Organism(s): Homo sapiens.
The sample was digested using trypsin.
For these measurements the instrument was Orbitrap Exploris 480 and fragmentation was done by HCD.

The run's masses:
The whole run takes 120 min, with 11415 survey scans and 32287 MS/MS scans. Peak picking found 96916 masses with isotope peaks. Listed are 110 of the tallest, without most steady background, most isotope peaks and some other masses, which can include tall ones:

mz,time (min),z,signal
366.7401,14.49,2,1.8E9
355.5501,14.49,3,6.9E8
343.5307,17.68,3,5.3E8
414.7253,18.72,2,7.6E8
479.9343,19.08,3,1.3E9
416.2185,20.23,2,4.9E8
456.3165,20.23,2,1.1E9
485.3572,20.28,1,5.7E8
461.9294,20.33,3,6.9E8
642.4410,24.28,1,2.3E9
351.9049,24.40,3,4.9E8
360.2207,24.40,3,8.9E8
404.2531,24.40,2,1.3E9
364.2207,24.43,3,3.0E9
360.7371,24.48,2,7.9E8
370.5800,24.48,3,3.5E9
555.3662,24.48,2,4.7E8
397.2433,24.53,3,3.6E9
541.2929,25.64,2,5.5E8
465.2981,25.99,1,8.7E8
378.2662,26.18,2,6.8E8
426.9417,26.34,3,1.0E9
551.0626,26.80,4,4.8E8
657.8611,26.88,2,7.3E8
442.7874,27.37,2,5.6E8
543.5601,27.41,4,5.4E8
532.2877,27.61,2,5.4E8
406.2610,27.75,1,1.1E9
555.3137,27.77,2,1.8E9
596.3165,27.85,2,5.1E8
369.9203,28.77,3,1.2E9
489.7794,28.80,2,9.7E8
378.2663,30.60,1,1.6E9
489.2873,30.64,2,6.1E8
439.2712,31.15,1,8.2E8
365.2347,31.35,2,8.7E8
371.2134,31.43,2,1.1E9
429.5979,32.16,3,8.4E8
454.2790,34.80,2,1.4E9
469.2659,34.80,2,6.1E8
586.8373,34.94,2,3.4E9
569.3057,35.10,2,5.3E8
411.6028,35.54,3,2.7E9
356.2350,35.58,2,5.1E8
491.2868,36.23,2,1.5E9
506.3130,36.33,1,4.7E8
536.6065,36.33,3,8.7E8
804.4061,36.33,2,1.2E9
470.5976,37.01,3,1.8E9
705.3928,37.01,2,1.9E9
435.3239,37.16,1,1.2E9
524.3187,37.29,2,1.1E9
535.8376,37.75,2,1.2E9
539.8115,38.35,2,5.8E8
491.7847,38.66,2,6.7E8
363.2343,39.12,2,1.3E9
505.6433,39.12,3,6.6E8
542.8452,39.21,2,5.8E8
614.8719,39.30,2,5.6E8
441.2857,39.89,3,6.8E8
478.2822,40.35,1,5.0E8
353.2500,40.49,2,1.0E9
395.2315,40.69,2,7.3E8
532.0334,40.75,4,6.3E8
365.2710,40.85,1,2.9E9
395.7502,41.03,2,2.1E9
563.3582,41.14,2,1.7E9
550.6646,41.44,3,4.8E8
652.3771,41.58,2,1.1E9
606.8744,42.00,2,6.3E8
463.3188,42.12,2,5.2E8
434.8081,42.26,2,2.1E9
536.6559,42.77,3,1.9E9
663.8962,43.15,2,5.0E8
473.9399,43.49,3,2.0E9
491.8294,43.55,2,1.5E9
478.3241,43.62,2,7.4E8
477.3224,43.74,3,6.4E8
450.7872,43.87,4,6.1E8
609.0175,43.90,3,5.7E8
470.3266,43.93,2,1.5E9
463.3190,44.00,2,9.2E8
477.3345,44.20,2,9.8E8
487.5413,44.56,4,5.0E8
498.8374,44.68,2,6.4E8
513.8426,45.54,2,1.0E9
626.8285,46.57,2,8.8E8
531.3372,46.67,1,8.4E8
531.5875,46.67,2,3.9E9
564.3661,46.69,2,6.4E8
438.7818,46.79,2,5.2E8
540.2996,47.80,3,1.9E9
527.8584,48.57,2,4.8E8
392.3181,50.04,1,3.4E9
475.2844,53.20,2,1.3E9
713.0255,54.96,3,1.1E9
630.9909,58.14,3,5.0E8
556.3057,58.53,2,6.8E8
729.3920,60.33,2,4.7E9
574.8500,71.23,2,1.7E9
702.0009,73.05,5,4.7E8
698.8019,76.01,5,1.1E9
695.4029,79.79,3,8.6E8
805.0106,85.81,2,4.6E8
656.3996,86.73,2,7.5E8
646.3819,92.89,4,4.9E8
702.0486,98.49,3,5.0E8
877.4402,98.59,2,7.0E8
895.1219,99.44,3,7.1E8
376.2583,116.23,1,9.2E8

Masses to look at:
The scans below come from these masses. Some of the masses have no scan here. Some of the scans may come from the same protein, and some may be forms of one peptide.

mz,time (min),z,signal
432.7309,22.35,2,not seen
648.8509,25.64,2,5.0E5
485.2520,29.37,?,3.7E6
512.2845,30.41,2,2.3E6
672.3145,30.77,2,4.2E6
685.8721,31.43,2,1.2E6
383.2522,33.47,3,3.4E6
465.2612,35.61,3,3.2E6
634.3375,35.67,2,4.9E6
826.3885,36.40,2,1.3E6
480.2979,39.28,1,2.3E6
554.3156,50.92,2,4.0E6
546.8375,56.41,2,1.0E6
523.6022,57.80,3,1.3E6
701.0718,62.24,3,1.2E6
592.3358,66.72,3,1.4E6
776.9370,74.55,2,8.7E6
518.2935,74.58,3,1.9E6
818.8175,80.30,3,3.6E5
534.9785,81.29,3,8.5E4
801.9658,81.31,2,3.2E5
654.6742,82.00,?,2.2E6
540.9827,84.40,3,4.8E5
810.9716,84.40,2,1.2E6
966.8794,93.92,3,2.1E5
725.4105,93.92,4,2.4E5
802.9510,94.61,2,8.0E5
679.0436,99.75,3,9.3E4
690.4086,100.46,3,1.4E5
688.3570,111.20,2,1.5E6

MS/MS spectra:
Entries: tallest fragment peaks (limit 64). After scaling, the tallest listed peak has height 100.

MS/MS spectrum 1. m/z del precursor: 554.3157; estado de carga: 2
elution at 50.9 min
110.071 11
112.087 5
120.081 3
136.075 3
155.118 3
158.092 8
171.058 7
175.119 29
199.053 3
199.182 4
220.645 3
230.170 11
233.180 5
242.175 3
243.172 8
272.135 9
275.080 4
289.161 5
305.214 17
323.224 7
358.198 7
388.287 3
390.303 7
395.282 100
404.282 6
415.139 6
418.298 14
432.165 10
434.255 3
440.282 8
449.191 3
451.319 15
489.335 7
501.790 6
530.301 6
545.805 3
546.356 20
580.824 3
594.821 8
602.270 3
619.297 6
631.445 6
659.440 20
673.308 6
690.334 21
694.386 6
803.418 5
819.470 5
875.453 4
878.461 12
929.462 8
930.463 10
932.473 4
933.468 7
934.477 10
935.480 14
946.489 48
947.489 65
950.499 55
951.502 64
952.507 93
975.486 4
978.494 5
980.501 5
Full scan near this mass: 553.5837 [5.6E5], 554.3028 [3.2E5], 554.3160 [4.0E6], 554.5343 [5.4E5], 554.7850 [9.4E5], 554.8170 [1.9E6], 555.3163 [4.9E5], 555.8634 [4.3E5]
Top candidate: [+304.2071]-IAGLC[+57.0215]NR
ID confidence: high, 99%
From: Sodium/potassium-transporting ATPase subunit alpha-1 (ATP1A1, P05023) (or a close relative)
Identified fragments:
m/z 175.12: y1
m/z 289.16: y2
m/z 449.19: y3
m/z 619.30: y5
m/z 690.33: y6
m/z 418.30: b1
m/z 489.34: b2
m/z 546.36: b3
m/z 659.44: b4
m/z 819.47: b5
m/z 158.09: y1-NH3
m/z 272.14: y2-NH3
m/z 432.17: y3-NH3
m/z 602.27: y5-NH3
m/z 673.31: y6-NH3
m/z 390.30: a1
m/z 631.45: a4
m/z 545.81: precursor-NH3++
m/z 112.09: imm. R-NH3
m/z 305.21: tag ion

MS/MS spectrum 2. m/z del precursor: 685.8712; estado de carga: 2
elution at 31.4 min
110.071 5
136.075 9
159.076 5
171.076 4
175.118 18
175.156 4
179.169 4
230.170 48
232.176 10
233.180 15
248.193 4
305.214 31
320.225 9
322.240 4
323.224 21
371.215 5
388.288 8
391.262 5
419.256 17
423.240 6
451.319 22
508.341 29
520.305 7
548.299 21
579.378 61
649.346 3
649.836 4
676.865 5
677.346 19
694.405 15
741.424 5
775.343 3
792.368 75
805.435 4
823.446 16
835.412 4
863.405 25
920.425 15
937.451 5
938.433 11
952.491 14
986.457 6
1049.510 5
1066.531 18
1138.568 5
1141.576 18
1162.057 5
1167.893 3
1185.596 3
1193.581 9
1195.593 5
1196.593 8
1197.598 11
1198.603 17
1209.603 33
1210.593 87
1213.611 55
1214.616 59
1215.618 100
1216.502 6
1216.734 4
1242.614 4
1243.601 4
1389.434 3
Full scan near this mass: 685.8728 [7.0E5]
Top candidate: [+304.2071]-NEEDAGK[+304.2071]
ID confidence: high, 99%
From: Heterogeneous nuclear ribonucleoprotein A/B (HNRNPAB, Q99729)
Identified fragments:
m/z 451.32: y1
m/z 508.34: y2
m/z 579.38: y3
m/z 694.41: y4
m/z 823.45: y5
m/z 952.49: y6
m/z 419.26: b1
m/z 548.30: b2
m/z 677.35: b3
m/z 792.37: b4
m/z 863.41: b5
m/z 920.43: b6
m/z 805.44: y5-H2O
m/z 775.34: b4-NH3
m/z 391.26: a1
m/z 520.31: a2
m/z 649.35: a3
m/z 835.41: a5
m/z 676.87: precursor-H2O++
m/z 305.21: tag ion

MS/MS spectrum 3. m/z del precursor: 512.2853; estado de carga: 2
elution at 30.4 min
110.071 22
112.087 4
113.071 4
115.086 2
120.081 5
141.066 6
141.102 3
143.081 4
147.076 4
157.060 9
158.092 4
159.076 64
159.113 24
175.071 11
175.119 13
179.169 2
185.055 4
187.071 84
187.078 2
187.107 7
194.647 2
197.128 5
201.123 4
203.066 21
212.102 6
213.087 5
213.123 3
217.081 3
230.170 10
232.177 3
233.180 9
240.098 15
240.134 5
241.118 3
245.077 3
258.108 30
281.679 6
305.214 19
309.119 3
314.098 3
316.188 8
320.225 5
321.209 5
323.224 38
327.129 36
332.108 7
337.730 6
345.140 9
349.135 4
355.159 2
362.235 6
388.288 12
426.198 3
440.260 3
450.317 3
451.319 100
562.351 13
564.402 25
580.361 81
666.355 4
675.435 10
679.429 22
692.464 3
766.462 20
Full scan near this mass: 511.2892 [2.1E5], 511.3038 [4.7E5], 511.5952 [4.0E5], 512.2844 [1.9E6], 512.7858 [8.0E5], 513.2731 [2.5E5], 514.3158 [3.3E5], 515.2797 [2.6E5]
Top candidate: DAASVEK[+304.2071]
ID confidence: high, 98%
From: Heterogeneous nuclear ribonucleoprotein A/B (HNRNPAB, Q99729)
Identified fragments:
m/z 451.32: y1
m/z 580.36: y2
m/z 679.43: y3
m/z 766.46: y4
m/z 187.07: b2
m/z 258.11: b3
m/z 345.14: b4
m/z 562.35: y2-H2O
m/z 240.10: b3-H2O
m/z 327.13: b4-H2O
m/z 426.20: b5-H2O
m/z 159.08: a2
m/z 115.09: internal AA-CO
m/z 143.08: internal AA
m/z 159.11: internal SV-CO
m/z 187.11: internal SV
m/z 305.21: tag ion

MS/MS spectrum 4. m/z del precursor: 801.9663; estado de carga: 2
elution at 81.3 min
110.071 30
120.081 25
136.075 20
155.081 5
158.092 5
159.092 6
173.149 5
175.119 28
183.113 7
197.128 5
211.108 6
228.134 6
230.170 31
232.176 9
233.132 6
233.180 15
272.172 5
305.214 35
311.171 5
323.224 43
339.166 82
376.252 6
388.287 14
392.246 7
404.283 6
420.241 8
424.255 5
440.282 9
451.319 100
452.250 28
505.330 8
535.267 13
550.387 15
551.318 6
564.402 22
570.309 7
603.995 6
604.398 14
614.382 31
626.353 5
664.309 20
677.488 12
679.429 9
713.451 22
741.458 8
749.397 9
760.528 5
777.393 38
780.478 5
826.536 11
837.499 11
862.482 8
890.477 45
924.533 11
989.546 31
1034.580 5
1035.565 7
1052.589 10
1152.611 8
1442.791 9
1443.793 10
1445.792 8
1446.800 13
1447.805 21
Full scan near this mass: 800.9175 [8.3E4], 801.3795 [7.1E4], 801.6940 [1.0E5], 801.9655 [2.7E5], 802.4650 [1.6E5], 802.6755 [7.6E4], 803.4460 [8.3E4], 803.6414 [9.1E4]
Top candidate: [+304.2071]-DN[+0.9840]ELLVYK[+304.2071]
ID confidence: high, 99%
From: Serum amyloid P-component (APCS, P02743)
Identified fragments:
m/z 451.32: y1
m/z 614.38: y2
m/z 713.45: y3
m/z 826.54: y4
m/z 420.24: b1
m/z 535.27: b2
m/z 664.31: b3
m/z 777.39: b4
m/z 890.48: b5
m/z 989.55: b6
m/z 1152.61: b7
m/z 392.25: a1
m/z 749.40: a4
m/z 862.48: a5
m/z 136.08: imm. Y
m/z 305.21: tag ion

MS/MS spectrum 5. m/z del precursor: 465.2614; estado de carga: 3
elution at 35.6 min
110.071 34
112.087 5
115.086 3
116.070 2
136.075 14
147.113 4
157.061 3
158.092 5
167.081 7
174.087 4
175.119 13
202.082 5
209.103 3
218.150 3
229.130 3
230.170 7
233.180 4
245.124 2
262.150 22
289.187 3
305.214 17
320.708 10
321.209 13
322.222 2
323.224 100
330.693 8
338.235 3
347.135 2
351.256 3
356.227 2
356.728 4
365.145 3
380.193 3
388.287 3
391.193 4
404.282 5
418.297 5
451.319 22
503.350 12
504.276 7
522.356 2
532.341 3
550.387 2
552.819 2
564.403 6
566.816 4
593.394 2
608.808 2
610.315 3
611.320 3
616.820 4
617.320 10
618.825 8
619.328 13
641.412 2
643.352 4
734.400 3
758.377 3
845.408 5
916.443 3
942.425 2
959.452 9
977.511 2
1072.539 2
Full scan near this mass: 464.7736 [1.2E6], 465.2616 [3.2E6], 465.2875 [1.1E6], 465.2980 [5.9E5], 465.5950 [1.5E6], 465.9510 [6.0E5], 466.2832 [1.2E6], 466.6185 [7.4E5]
Top candidate: [+304.2071]-LNSDRLESR
ID confidence: high, 99%
From: Unconventional myosin-XVIIIa (MYO18A, Q92614)
Identified fragments:
m/z 175.12: y1
m/z 262.15: y2
m/z 391.19: y3
m/z 504.28: y4
m/z 330.69: y5++
m/z 418.30: b1
m/z 532.34: b2
m/z 734.40: b4
m/z 566.82: b7++
m/z 158.09: y1-NH3
m/z 245.12: y2-NH3
m/z 643.35: y5-NH3
m/z 758.38: y6-NH3
m/z 845.41: y7-NH3
m/z 959.45: y8-NH3
m/z 112.09: imm. R-NH3
m/z 305.21: tag ion

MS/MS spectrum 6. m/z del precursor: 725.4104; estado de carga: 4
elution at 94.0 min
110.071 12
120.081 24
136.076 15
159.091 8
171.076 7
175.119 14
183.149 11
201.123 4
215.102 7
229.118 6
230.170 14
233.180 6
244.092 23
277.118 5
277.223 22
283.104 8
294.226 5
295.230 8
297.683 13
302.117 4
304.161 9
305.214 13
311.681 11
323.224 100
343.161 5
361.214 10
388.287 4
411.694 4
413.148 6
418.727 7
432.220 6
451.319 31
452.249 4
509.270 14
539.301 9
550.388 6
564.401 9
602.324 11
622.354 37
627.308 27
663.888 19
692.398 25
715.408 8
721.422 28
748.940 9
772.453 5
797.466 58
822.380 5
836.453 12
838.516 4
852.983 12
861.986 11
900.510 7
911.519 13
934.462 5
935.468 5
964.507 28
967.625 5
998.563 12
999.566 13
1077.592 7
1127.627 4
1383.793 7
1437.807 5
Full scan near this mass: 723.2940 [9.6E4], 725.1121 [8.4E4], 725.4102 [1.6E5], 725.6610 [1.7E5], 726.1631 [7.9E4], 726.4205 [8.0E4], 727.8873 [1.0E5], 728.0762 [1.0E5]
Top candidate: [+304.2071]-M[+15.9949]GLVDQLVEPLGPGLK[+304.2071]PPEER
ID confidence: high, 99%
From: Trifunctional enzyme subunit alpha, mitochondrial (HADHA, P40939)
Identified fragments:
m/z 175.12: y1
m/z 304.16: y2
m/z 627.31: y5
m/z 663.89: y9++
m/z 1383.79: y10
m/z 692.40: y10++
m/z 748.94: y11++
m/z 797.47: y12++
m/z 861.99: y13++
m/z 911.52: y14++
m/z 452.25: b1
m/z 509.27: b2
m/z 622.35: b3
m/z 721.42: b4
m/z 836.45: b5
m/z 964.51: b6
m/z 1077.59: b7
m/z 852.98: y13-H2O++
m/z 772.45: b5-CH4SO
m/z 900.51: b6-CH4SO
m/z 343.16: internal VDQ
m/z 305.21: tag ion

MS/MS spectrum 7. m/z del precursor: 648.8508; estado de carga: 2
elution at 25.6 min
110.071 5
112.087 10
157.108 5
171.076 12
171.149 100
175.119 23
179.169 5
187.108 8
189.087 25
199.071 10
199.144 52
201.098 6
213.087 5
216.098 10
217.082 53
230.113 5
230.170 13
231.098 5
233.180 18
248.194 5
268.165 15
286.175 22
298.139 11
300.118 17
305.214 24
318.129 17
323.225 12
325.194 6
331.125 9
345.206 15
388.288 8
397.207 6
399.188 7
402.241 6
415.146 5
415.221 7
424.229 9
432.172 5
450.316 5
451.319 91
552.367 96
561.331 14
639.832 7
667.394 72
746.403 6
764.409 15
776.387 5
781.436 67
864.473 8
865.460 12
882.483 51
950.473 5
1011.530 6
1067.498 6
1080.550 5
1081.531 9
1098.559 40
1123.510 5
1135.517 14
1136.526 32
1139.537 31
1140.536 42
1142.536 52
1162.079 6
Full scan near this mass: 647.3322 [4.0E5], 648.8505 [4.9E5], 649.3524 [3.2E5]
Top candidate: VVSETNDTK[+304.2071]
ID confidence: high, 99%
From: Keratin, type I cytoskeletal 18 (KRT18, P05783) (or a close relative)
Identified fragments:
m/z 451.32: y1
m/z 552.37: y2
m/z 667.39: y3
m/z 781.44: y4
m/z 882.48: y5
m/z 1011.53: y6
m/z 1098.56: y7
m/z 199.14: b2
m/z 286.18: b3
m/z 415.22: b4
m/z 764.41: y4-NH3
m/z 864.47: y5-H2O
m/z 865.46: y5-NH3
m/z 1080.55: y7-H2O
m/z 1081.53: y7-NH3
m/z 268.17: b3-H2O
m/z 397.21: b4-H2O
m/z 171.15: a2
m/z 187.11: internal VS
m/z 189.09: internal SE-CO
m/z 199.07: internal SE-H2O
m/z 213.09: internal ET-H2O
m/z 216.10: internal TN
m/z 217.08: internal SE
m/z 231.10: internal ET
m/z 300.12: internal SET-H2O
m/z 318.13: internal SET
m/z 331.13: internal TND
m/z 432.17: internal SETN
m/z 305.21: tag ion

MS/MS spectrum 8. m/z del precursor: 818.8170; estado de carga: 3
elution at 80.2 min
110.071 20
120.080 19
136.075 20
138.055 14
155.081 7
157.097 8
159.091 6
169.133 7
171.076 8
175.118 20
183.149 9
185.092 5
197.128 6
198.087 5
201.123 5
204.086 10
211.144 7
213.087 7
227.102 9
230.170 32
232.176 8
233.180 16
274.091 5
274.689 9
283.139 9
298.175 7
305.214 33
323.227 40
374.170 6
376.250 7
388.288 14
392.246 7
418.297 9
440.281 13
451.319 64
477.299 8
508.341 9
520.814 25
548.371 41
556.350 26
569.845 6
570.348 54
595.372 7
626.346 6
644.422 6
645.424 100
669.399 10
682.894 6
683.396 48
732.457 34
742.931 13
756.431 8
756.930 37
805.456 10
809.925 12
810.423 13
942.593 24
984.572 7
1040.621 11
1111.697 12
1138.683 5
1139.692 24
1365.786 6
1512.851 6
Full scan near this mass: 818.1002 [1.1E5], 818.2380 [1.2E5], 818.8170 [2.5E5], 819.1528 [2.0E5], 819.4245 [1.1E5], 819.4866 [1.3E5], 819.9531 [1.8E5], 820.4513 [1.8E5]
Top candidate: [+304.2071]-SK[+304.2071]ESVPEFPLSPPK[+304.2071]
ID confidence: high, 99%
From: Stathmin (STMN1, P16949)
Identified fragments:
m/z 451.32: y1
m/z 548.37: y2
m/z 274.69: y2++
m/z 645.42: y3
m/z 732.46: y4
m/z 942.59: y6
m/z 392.25: b1
m/z 477.30: b3++
m/z 1040.62: b4
m/z 520.81: b4++
m/z 1139.69: b5
m/z 570.35: b5++
m/z 1365.79: b7
m/z 683.40: b7++
m/z 1512.85: b8
m/z 756.93: b8++
m/z 805.46: b9++
m/z 1111.70: a5
m/z 157.10: internal SP-CO
m/z 169.13: internal VP-CO
m/z 183.15: internal PL-CO
m/z 185.09: internal SP
m/z 197.13: internal VP
m/z 201.12: internal LS
m/z 211.14: internal PL
m/z 227.10: internal PE
m/z 298.18: internal PLS
m/z 374.17: internal PEF
m/z 120.08: imm. F
m/z 305.21: tag ion

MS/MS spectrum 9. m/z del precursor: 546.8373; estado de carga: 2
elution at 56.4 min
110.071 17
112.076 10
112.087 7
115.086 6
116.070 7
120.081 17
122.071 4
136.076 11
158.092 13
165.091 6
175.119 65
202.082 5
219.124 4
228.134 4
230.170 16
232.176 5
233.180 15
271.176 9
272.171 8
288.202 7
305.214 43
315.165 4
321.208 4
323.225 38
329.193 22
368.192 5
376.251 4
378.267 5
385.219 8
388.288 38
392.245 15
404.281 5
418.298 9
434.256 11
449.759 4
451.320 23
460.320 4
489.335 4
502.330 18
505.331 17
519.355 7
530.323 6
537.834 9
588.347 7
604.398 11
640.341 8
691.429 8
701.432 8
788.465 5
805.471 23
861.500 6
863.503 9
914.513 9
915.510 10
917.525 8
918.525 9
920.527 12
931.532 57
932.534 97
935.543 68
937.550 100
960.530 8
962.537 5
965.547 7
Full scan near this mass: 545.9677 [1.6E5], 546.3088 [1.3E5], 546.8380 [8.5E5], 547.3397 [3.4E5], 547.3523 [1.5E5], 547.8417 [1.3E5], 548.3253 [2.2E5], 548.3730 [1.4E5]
Top candidate: [+304.2071]-SLVSNLR
ID confidence: high, 99%
From: Interferon-induced 35 kDa protein (IFI35, P80217)
Identified fragments:
m/z 175.12: y1
m/z 288.20: y2
m/z 588.35: y5
m/z 701.43: y6
m/z 392.25: b1
m/z 505.33: b2
m/z 604.40: b3
m/z 691.43: b4
m/z 805.47: b5
m/z 158.09: y1-NH3
m/z 271.18: y2-NH3
m/z 385.22: y3-NH3
m/z 537.83: precursor-H2O++
m/z 112.09: imm. R-NH3
m/z 305.21: tag ion

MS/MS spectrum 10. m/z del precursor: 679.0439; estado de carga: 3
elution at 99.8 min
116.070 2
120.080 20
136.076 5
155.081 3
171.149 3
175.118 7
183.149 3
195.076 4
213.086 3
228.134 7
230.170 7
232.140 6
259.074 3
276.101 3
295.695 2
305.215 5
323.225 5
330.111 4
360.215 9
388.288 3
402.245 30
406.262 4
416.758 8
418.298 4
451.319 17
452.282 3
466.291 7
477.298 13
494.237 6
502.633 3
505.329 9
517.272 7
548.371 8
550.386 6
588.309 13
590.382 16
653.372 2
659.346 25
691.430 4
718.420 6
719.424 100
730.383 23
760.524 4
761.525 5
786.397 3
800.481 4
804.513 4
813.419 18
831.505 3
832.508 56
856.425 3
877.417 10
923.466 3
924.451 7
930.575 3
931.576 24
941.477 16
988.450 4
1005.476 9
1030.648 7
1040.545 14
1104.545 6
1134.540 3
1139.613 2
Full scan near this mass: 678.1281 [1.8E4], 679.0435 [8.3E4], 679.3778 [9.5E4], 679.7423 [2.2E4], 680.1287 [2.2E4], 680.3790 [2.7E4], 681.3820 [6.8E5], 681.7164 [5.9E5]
Top candidate: [+304.2071]-TAIEIVVQM[+15.9949]AAAN[+0.9840]GIGR
ID confidence: high, 99%
From: Phosphoglucomutase-like protein 5 (PGM5, Q15124)
Identified fragments:
m/z 175.12: y1
m/z 232.14: y2
m/z 402.25: y4
m/z 517.27: y5
m/z 588.31: y6
m/z 659.35: y7
m/z 730.38: y8
m/z 877.42: y9
m/z 1005.48: y10
m/z 1104.55: y11
m/z 406.26: b1
m/z 477.30: b2
m/z 590.38: b3
m/z 719.42: b4
m/z 832.51: b5
m/z 931.58: b6
m/z 1030.65: b7
m/z 813.42: y9-CH4SO
m/z 941.48: y10-CH4SO
m/z 988.45: y10-NH3
m/z 1040.55: y11-CH4SO
m/z 1139.61: y12-CH4SO
m/z 691.43: a4
m/z 804.51: a5
m/z 228.13: internal VQ
m/z 276.10: internal QM[+15.9949]
m/z 305.22: tag ion

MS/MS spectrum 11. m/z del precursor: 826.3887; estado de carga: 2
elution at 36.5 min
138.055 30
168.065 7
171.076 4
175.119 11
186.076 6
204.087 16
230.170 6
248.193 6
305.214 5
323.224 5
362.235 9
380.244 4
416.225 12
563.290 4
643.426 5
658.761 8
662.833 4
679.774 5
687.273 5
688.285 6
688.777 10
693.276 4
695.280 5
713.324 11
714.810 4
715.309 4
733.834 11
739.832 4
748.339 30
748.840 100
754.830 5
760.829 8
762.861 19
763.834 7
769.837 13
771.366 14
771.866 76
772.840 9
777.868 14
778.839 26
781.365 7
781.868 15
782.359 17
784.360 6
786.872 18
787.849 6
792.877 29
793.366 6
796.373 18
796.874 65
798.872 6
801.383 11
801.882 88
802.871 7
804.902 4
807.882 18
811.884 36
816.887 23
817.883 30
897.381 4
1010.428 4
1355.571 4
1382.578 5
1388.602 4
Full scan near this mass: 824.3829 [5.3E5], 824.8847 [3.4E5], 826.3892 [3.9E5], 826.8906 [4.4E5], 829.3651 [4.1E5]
Top candidate: not identified

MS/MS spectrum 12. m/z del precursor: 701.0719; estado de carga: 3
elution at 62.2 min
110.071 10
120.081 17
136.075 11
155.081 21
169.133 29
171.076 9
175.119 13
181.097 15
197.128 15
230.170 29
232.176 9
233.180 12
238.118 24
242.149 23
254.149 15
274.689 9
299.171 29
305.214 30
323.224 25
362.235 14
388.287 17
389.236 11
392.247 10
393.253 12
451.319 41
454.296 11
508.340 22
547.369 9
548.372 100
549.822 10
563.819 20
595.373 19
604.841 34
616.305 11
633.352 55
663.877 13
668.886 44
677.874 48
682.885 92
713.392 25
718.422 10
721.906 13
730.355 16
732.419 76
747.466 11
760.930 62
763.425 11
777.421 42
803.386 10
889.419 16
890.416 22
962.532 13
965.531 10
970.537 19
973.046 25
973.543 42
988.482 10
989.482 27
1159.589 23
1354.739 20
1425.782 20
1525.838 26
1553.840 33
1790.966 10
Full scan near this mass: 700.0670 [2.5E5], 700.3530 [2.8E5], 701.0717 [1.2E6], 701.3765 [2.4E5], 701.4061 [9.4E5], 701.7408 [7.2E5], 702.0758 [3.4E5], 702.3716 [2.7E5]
Top candidate: [+304.2071]-GLRQGYFVEAQPK[+304.2071]
ID confidence: high, 99%
From: Serum amyloid P-component (APCS, P02743)
Identified fragments:
m/z 451.32: y1
m/z 548.37: y2
m/z 274.69: y2++
m/z 747.47: y4
m/z 362.24: b1
m/z 563.82: b7++
m/z 1354.74: b9
m/z 677.87: b9++
m/z 1425.78: b10
m/z 713.39: b10++
m/z 1553.84: b11
m/z 777.42: b11++
m/z 962.53: b6-NH3
m/z 604.84: b8-NH3++
m/z 1525.84: a11
m/z 120.08: imm. F
m/z 136.08: imm. Y
m/z 305.21: tag ion

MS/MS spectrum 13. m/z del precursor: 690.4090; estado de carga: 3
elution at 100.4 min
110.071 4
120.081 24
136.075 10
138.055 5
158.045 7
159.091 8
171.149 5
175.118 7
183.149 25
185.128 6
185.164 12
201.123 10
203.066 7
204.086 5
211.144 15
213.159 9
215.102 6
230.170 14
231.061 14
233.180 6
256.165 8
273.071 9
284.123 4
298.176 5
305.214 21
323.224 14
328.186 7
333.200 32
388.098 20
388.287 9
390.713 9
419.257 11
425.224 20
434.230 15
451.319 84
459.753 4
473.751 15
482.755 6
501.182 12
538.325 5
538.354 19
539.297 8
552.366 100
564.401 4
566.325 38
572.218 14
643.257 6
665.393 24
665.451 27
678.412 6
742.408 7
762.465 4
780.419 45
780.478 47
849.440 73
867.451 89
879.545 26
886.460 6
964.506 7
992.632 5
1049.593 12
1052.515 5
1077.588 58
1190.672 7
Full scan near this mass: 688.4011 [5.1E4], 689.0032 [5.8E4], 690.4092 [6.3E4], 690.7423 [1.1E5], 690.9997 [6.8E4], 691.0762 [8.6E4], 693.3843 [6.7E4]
Top candidate: [+304.2071]-NFVDSPIIVDITK[+304.2071]
ID confidence: high, 99%
From: Lysosomal acid glucosylceramidase (GBA1, P04062)
Identified fragments:
m/z 451.32: y1
m/z 552.37: y2
m/z 665.45: y3
m/z 780.48: y4
m/z 879.55: y5
m/z 992.63: y6
m/z 419.26: b1
m/z 566.33: b2
m/z 665.39: b3
m/z 780.42: b4
m/z 867.45: b5
m/z 964.51: b6
m/z 1077.59: b7
m/z 1190.67: b8
m/z 762.47: y4-H2O
m/z 849.44: b5-H2O
m/z 538.33: a2
m/z 1049.59: a7
m/z 183.15: internal PI-CO
m/z 185.16: internal IV-CO
m/z 203.07: internal DS
m/z 211.14: internal PI
m/z 213.16: internal IV
m/z 215.10: internal VD
m/z 298.18: internal SPI
m/z 328.19: internal IVD
m/z 120.08: imm. F
m/z 305.21: tag ion

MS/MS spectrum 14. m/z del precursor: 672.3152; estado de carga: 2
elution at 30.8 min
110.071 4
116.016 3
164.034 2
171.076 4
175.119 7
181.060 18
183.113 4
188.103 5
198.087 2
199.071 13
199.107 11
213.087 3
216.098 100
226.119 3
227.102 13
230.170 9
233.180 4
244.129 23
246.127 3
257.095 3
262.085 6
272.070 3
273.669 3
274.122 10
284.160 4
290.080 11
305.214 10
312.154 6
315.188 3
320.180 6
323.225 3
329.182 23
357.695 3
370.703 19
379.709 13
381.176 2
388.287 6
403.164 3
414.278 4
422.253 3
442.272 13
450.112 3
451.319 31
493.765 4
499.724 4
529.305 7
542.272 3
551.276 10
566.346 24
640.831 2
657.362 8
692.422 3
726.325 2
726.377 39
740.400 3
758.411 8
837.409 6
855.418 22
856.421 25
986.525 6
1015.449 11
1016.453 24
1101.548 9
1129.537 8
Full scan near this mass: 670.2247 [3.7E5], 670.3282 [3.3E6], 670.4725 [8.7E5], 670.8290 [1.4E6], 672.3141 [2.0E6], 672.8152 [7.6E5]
Top candidate: SQLC[+57.0215]EC[+57.0215]DK[+304.2071]
ID confidence: high, 99%
From: Phospholipase A2, membrane associated (PLA2G2A, P14555)
Identified fragments:
m/z 451.32: y1
m/z 566.35: y2
m/z 726.38: y3
m/z 855.42: y4
m/z 1015.45: y5
m/z 216.10: b2
m/z 329.18: b3
m/z 837.41: y4-H2O
m/z 198.09: b2-H2O
m/z 199.07: b2-NH3
m/z 312.15: b3-NH3
m/z 188.10: a2
m/z 246.13: internal LC[+57.0215]-CO
m/z 262.09: internal C[+57.0215]E-CO
m/z 272.07: internal C[+57.0215]E-H2O
m/z 274.12: internal LC[+57.0215]
m/z 290.08: internal C[+57.0215]E
m/z 403.16: internal LC[+57.0215]E
m/z 450.11: internal C[+57.0215]EC[+57.0215]
m/z 305.21: tag ion

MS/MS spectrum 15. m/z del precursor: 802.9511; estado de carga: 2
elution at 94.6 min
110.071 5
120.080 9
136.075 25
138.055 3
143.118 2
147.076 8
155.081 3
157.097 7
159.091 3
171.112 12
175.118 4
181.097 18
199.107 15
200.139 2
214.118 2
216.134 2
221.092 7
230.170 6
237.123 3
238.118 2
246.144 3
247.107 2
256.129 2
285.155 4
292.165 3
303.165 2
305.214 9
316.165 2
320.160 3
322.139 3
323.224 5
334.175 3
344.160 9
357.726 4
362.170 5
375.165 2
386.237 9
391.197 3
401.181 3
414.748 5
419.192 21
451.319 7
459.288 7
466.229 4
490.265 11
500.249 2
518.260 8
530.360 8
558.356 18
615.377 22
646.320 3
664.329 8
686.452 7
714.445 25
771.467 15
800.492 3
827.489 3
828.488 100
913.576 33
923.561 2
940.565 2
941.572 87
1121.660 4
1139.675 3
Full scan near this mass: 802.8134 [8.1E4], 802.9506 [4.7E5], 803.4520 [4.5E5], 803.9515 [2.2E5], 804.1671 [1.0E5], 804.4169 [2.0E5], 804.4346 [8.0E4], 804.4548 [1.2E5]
Top candidate: not identified

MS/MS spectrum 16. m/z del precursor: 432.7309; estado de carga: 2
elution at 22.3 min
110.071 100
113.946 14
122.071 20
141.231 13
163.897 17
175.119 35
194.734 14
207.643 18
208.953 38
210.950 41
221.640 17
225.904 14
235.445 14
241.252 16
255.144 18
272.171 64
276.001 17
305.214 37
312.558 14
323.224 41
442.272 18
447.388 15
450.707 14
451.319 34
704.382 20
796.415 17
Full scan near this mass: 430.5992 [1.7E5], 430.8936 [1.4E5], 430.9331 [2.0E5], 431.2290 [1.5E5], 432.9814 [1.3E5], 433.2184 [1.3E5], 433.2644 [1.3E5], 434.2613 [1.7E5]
Top candidate: unassigned

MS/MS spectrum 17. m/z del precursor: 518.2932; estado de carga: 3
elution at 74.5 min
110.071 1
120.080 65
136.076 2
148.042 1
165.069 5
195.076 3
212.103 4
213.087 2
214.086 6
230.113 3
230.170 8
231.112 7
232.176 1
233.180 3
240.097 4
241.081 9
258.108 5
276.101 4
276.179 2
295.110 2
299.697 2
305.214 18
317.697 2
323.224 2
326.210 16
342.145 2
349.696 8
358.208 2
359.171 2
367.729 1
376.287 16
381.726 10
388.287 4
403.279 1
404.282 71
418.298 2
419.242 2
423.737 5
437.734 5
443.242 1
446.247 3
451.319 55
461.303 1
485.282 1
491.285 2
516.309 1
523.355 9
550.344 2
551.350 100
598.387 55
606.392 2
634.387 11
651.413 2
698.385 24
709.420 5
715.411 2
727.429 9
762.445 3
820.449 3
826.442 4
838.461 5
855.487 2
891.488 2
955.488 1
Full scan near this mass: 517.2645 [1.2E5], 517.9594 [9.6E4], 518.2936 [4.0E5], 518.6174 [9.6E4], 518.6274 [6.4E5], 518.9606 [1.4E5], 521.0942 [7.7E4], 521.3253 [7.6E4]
Top candidate: [+304.2071]-VFM[+15.9949]QEFK[+304.2071]
ID confidence: high, 99%
From: Actin-related protein 2/3 complex subunit 2 (ARPC2, O15144)
Identified fragments:
m/z 451.32: y1
m/z 598.39: y2
m/z 299.70: y2++
m/z 727.43: y3
m/z 855.49: y4
m/z 404.28: b1
m/z 551.35: b2
m/z 698.39: b3
m/z 826.44: b4
m/z 955.49: b5
m/z 709.42: y3-H2O
m/z 838.46: y4-NH3
m/z 419.24: y4-H2O++
m/z 634.39: b3-CH4SO
m/z 762.45: b4-CH4SO
m/z 891.49: b5-CH4SO
m/z 376.29: a1
m/z 523.36: a2
m/z 230.11: internal QE-CO
m/z 240.10: internal QE-H2O
m/z 258.11: internal QE
m/z 276.10: internal M[+15.9949]Q
m/z 295.11: internal FM[+15.9949]
m/z 120.08: imm. F
m/z 305.21: tag ion

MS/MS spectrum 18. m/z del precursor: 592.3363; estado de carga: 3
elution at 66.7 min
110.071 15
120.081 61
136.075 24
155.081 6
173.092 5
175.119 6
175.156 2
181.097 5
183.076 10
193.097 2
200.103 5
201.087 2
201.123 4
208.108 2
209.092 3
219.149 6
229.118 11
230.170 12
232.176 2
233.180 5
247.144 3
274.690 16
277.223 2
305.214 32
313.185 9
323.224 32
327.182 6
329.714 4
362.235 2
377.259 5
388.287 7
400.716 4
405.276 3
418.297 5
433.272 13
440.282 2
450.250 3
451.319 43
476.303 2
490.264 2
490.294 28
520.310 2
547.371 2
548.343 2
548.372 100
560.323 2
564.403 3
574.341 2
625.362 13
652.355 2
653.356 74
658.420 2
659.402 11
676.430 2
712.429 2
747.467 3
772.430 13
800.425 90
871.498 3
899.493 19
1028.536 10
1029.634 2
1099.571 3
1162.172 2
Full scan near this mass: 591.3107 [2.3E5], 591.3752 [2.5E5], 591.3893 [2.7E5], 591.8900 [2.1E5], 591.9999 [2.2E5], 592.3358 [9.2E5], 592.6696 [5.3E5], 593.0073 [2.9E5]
Against scan 12, this peptide measures about 326.21 Da lighter. Recurring here: that scan's y1, y2, y2++ and y4. Moved by the same mass: that scan's b9 to 1028.54 (b6 here), b10 to 1099.57 (b7 here).
Top candidate: [+304.2071]-QGYFVEAQPK[+304.2071]
ID confidence: high, 99%
From: Serum amyloid P-component (APCS, P02743)
Identified fragments:
m/z 451.32: y1
m/z 548.37: y2
m/z 274.69: y2++
m/z 676.43: y3
m/z 747.47: y4
m/z 433.27: b1
m/z 490.29: b2
m/z 653.36: b3
m/z 800.43: b4
m/z 899.49: b5
m/z 1028.54: b6
m/z 1099.57: b7
m/z 658.42: y3-H2O
m/z 659.40: y3-NH3
m/z 405.28: a1
m/z 625.36: a3
m/z 772.43: a4
m/z 871.50: a5
m/z 173.09: internal EA-CO
m/z 183.08: internal EA-H2O
m/z 200.10: internal AQ
m/z 201.09: internal EA
m/z 201.12: internal VE-CO
m/z 219.15: internal FV-CO
m/z 229.12: internal VE
m/z 247.14: internal FV
m/z 120.08: imm. F
m/z 136.08: imm. Y
m/z 305.21: tag ion

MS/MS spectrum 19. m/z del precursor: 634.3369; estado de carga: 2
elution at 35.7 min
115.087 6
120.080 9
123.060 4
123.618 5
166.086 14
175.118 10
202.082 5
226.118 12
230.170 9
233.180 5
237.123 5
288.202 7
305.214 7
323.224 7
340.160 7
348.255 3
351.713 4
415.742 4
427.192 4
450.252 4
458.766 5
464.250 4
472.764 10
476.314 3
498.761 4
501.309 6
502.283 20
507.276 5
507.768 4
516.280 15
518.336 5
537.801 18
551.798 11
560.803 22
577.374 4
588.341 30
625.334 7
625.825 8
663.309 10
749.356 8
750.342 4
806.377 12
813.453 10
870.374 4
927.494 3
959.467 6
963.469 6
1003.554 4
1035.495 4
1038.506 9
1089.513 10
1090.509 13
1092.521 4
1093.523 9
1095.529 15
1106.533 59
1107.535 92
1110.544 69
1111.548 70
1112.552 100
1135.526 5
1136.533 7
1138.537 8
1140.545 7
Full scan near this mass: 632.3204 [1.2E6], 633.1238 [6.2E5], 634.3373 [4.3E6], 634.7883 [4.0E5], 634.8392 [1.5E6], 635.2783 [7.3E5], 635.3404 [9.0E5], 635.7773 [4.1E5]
Top candidate: [+304.2071]-GRSPQNSAF
ID confidence: high, 99%
From: CCN family member 5 (CCN5, O76076)
Identified fragments:
m/z 166.09: y1
m/z 237.12: y2
m/z 663.31: y6
m/z 750.34: y7
m/z 518.34: b2
m/z 351.71: b4++
m/z 415.74: b5++
m/z 472.76: b6++
m/z 516.28: b7++
m/z 551.80: b8++
m/z 501.31: b2-NH3
m/z 588.34: b3-NH3
m/z 813.45: b5-NH3
m/z 927.49: b6-NH3
m/z 464.25: b6-NH3++
m/z 507.28: b7-H2O++
m/z 507.77: b7-NH3++
m/z 577.37: a3
m/z 625.33: precursor-H2O++
m/z 625.83: precursor-NH3++
m/z 340.16: internal PQN
m/z 427.19: internal SPQN
m/z 120.08: imm. F
m/z 305.21: tag ion

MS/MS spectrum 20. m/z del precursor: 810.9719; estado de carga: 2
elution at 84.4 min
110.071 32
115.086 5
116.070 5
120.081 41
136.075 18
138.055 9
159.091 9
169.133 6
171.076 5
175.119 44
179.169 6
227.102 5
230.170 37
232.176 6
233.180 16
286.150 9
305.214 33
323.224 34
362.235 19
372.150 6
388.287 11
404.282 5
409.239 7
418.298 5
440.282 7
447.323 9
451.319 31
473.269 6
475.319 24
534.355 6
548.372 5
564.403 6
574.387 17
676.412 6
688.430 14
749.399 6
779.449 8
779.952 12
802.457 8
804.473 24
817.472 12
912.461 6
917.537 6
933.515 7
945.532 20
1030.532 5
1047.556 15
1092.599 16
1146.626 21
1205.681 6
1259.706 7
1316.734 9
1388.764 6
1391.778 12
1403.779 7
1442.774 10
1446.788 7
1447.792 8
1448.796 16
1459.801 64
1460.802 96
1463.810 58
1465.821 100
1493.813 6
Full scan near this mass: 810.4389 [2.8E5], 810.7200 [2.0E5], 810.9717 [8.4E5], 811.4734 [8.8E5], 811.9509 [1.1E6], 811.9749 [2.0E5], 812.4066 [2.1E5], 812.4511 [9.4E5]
Top candidate: [+304.2071]-GIVNEQFLLQR
ID confidence: high, 99%
From: Very long-chain specific acyl-CoA dehydrogenase, mitochondrial (ACADVL, P49748)
Identified fragments:
m/z 175.12: y1
m/z 676.41: y5
m/z 804.47: y6
m/z 933.52: y7
m/z 1047.56: y8
m/z 1146.63: y9
m/z 1259.71: y10
m/z 362.24: b1
m/z 475.32: b2
m/z 574.39: b3
m/z 688.43: b4
m/z 817.47: b5
m/z 945.53: b6
m/z 1092.60: b7
m/z 1205.68: b8
m/z 286.15: y2-NH3
m/z 1030.53: y8-NH3
m/z 447.32: a2
m/z 917.54: a6
m/z 802.46: precursor-NH3++
m/z 372.15: internal NEQ
m/z 120.08: imm. F
m/z 305.21: tag ion

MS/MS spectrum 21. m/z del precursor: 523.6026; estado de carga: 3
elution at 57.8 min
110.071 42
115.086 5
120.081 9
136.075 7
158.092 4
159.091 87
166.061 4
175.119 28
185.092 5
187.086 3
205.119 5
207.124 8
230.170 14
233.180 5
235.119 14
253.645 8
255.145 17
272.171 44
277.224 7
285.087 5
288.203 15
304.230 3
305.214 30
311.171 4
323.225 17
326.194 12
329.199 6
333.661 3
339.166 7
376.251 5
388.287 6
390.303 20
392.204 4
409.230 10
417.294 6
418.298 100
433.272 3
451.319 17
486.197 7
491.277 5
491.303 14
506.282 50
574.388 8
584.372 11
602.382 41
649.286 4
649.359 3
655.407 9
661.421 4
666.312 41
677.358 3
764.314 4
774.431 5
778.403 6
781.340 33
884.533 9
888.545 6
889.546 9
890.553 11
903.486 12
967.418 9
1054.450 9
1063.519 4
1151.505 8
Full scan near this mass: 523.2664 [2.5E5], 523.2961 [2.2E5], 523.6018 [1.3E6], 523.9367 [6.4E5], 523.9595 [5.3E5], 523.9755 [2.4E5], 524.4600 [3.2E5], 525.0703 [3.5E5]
Top candidate: [+304.2071]-LPSWDC[+57.0215]PHPR
ID confidence: high, 99%
From: CCN family member 5 (CCN5, O76076)
Identified fragments:
m/z 175.12: y1
m/z 272.17: y2
m/z 409.23: y3
m/z 205.12: y3++
m/z 506.28: y4
m/z 253.65: y4++
m/z 666.31: y5
m/z 333.66: y5++
m/z 781.34: y6
m/z 967.42: y7
m/z 1054.45: y8
m/z 1151.51: y9
m/z 418.30: b1
m/z 602.38: b3
m/z 903.49: b5
m/z 1063.52: b6
m/z 158.09: y1-NH3
m/z 255.15: y2-NH3
m/z 392.20: y3-NH3
m/z 649.29: y5-NH3
m/z 764.31: y6-NH3
m/z 584.37: b3-H2O
m/z 390.30: a1
m/z 574.39: a3
m/z 185.09: internal PS
m/z 207.12: internal PH-CO
m/z 235.12: internal PH
m/z 486.20: internal PSWD
m/z 110.07: imm. H
m/z 159.09: imm. W
m/z 305.21: tag ion

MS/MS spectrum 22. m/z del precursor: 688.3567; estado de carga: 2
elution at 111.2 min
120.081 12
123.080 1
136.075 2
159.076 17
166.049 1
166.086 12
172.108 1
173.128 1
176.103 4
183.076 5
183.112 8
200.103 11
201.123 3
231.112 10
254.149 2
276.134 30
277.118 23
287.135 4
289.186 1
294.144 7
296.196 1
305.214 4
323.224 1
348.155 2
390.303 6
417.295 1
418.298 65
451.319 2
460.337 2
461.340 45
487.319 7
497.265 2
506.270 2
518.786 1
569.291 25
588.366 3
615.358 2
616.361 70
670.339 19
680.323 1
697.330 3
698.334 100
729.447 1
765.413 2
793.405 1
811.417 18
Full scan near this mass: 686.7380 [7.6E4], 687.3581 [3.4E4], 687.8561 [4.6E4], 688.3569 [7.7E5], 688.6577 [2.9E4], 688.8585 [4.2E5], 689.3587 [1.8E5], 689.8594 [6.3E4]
Top candidate: [+304.2071]-LC[+47.9847]ELLSAQF
ID confidence: fairly high, 90%
From: AP-2 complex subunit alpha-2 (AP2A2, O94973)
Identified fragments:
m/z 166.09: y1
m/z 294.14: y2
m/z 418.30: b1
m/z 569.29: b2
m/z 698.33: b3
m/z 811.42: b4
m/z 276.13: y2-H2O
m/z 277.12: y2-NH3
m/z 348.16: y3-NH3
m/z 680.32: b3-H2O
m/z 793.41: b4-H2O
m/z 390.30: a1
m/z 670.34: a3
m/z 159.08: internal SA
m/z 172.11: internal AQ-CO
m/z 173.13: internal LS-CO
m/z 183.11: internal LS-H2O
m/z 200.10: internal AQ
m/z 201.12: internal LS
m/z 287.14: internal SAQ
m/z 120.08: imm. F
m/z 305.21: tag ion

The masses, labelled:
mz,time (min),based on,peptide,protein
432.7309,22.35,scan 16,no label,-
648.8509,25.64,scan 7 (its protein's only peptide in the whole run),VVSETNDTK[+304.2071],KRT18 (or a close relative) (rests on one peptide)
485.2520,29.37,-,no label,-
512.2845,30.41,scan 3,DAASVEK[+304.2071],HNRNPAB
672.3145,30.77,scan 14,SQLC[+57.0215]EC[+57.0215]DK[+304.2071],PLA2G2A
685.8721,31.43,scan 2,[+304.2071]-NEEDAGK[+304.2071],HNRNPAB
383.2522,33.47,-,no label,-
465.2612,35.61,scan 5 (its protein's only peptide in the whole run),[+304.2071]-LNSDRLESR,MYO18A (rests on one peptide)
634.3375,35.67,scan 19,[+304.2071]-GRSPQNSAF,CCN5
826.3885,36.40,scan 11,no label,-
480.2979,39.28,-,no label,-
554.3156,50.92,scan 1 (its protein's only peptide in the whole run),[+304.2071]-IAGLC[+57.0215]NR,ATP1A1 (or a close relative) (rests on one peptide)
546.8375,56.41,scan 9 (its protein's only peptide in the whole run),[+304.2071]-SLVSNLR,IFI35 (rests on one peptide)
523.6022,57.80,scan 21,[+304.2071]-LPSWDC[+57.0215]PHPR,CCN5
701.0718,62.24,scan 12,[+304.2071]-GLRQGYFVEAQPK[+304.2071],APCS
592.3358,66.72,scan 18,[+304.2071]-QGYFVEAQPK[+304.2071],APCS
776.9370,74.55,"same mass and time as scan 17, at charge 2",[+304.2071]-VFM[+15.9949]QEFK[+304.2071],ARPC2
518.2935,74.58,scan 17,[+304.2071]-VFM[+15.9949]QEFK[+304.2071],ARPC2
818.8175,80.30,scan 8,[+304.2071]-SK[+304.2071]ESVPEFPLSPPK[+304.2071],STMN1
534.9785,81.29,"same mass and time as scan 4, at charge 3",[+304.2071]-DN[+0.9840]ELLVYK[+304.2071],APCS
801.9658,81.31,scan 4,[+304.2071]-DN[+0.9840]ELLVYK[+304.2071],APCS
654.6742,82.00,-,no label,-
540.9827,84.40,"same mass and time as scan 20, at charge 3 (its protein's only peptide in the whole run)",[+304.2071]-GIVNEQFLLQR,ACADVL (rests on one peptide)
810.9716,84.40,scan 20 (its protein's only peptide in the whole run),[+304.2071]-GIVNEQFLLQR,ACADVL (rests on one peptide)
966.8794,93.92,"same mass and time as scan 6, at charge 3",[+304.2071]-M[+15.9949]GLVDQLVEPLGPGLK[+304.2071]PPEER,HADHA
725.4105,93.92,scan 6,[+304.2071]-M[+15.9949]GLVDQLVEPLGPGLK[+304.2071]PPEER,HADHA
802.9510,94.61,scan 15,no label,-
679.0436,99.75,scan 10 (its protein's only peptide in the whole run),[+304.2071]-TAIEIVVQM[+15.9949]AAAN[+0.9840]GIGR,PGM5 (rests on one peptide)
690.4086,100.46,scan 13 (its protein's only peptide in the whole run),[+304.2071]-NFVDSPIIVDITK[+304.2071],GBA1 (rests on one peptide)
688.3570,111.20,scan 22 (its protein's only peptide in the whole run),[+304.2071]-LC[+47.9847]ELLSAQF,AP2A2 (rests on one peptide)

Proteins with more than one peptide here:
- Scans 2 and 3: 2 peptides of Heterogeneous nuclear ribonucleoprotein A/B (HNRNPAB, Q99729). These scans cover residues 64-70 and 119-125 of its 332 residues.
- Scans 4, 12 and 18: 3 peptides of Serum amyloid P-component (APCS, P02743). These scans cover residues 77-84 and 137-149 of its 223 residues.
- Scans 19 and 21: 2 peptides of CCN family member 5 (CCN5, O76076). These scans cover residues 140-149 and 242-250 of its 250 residues.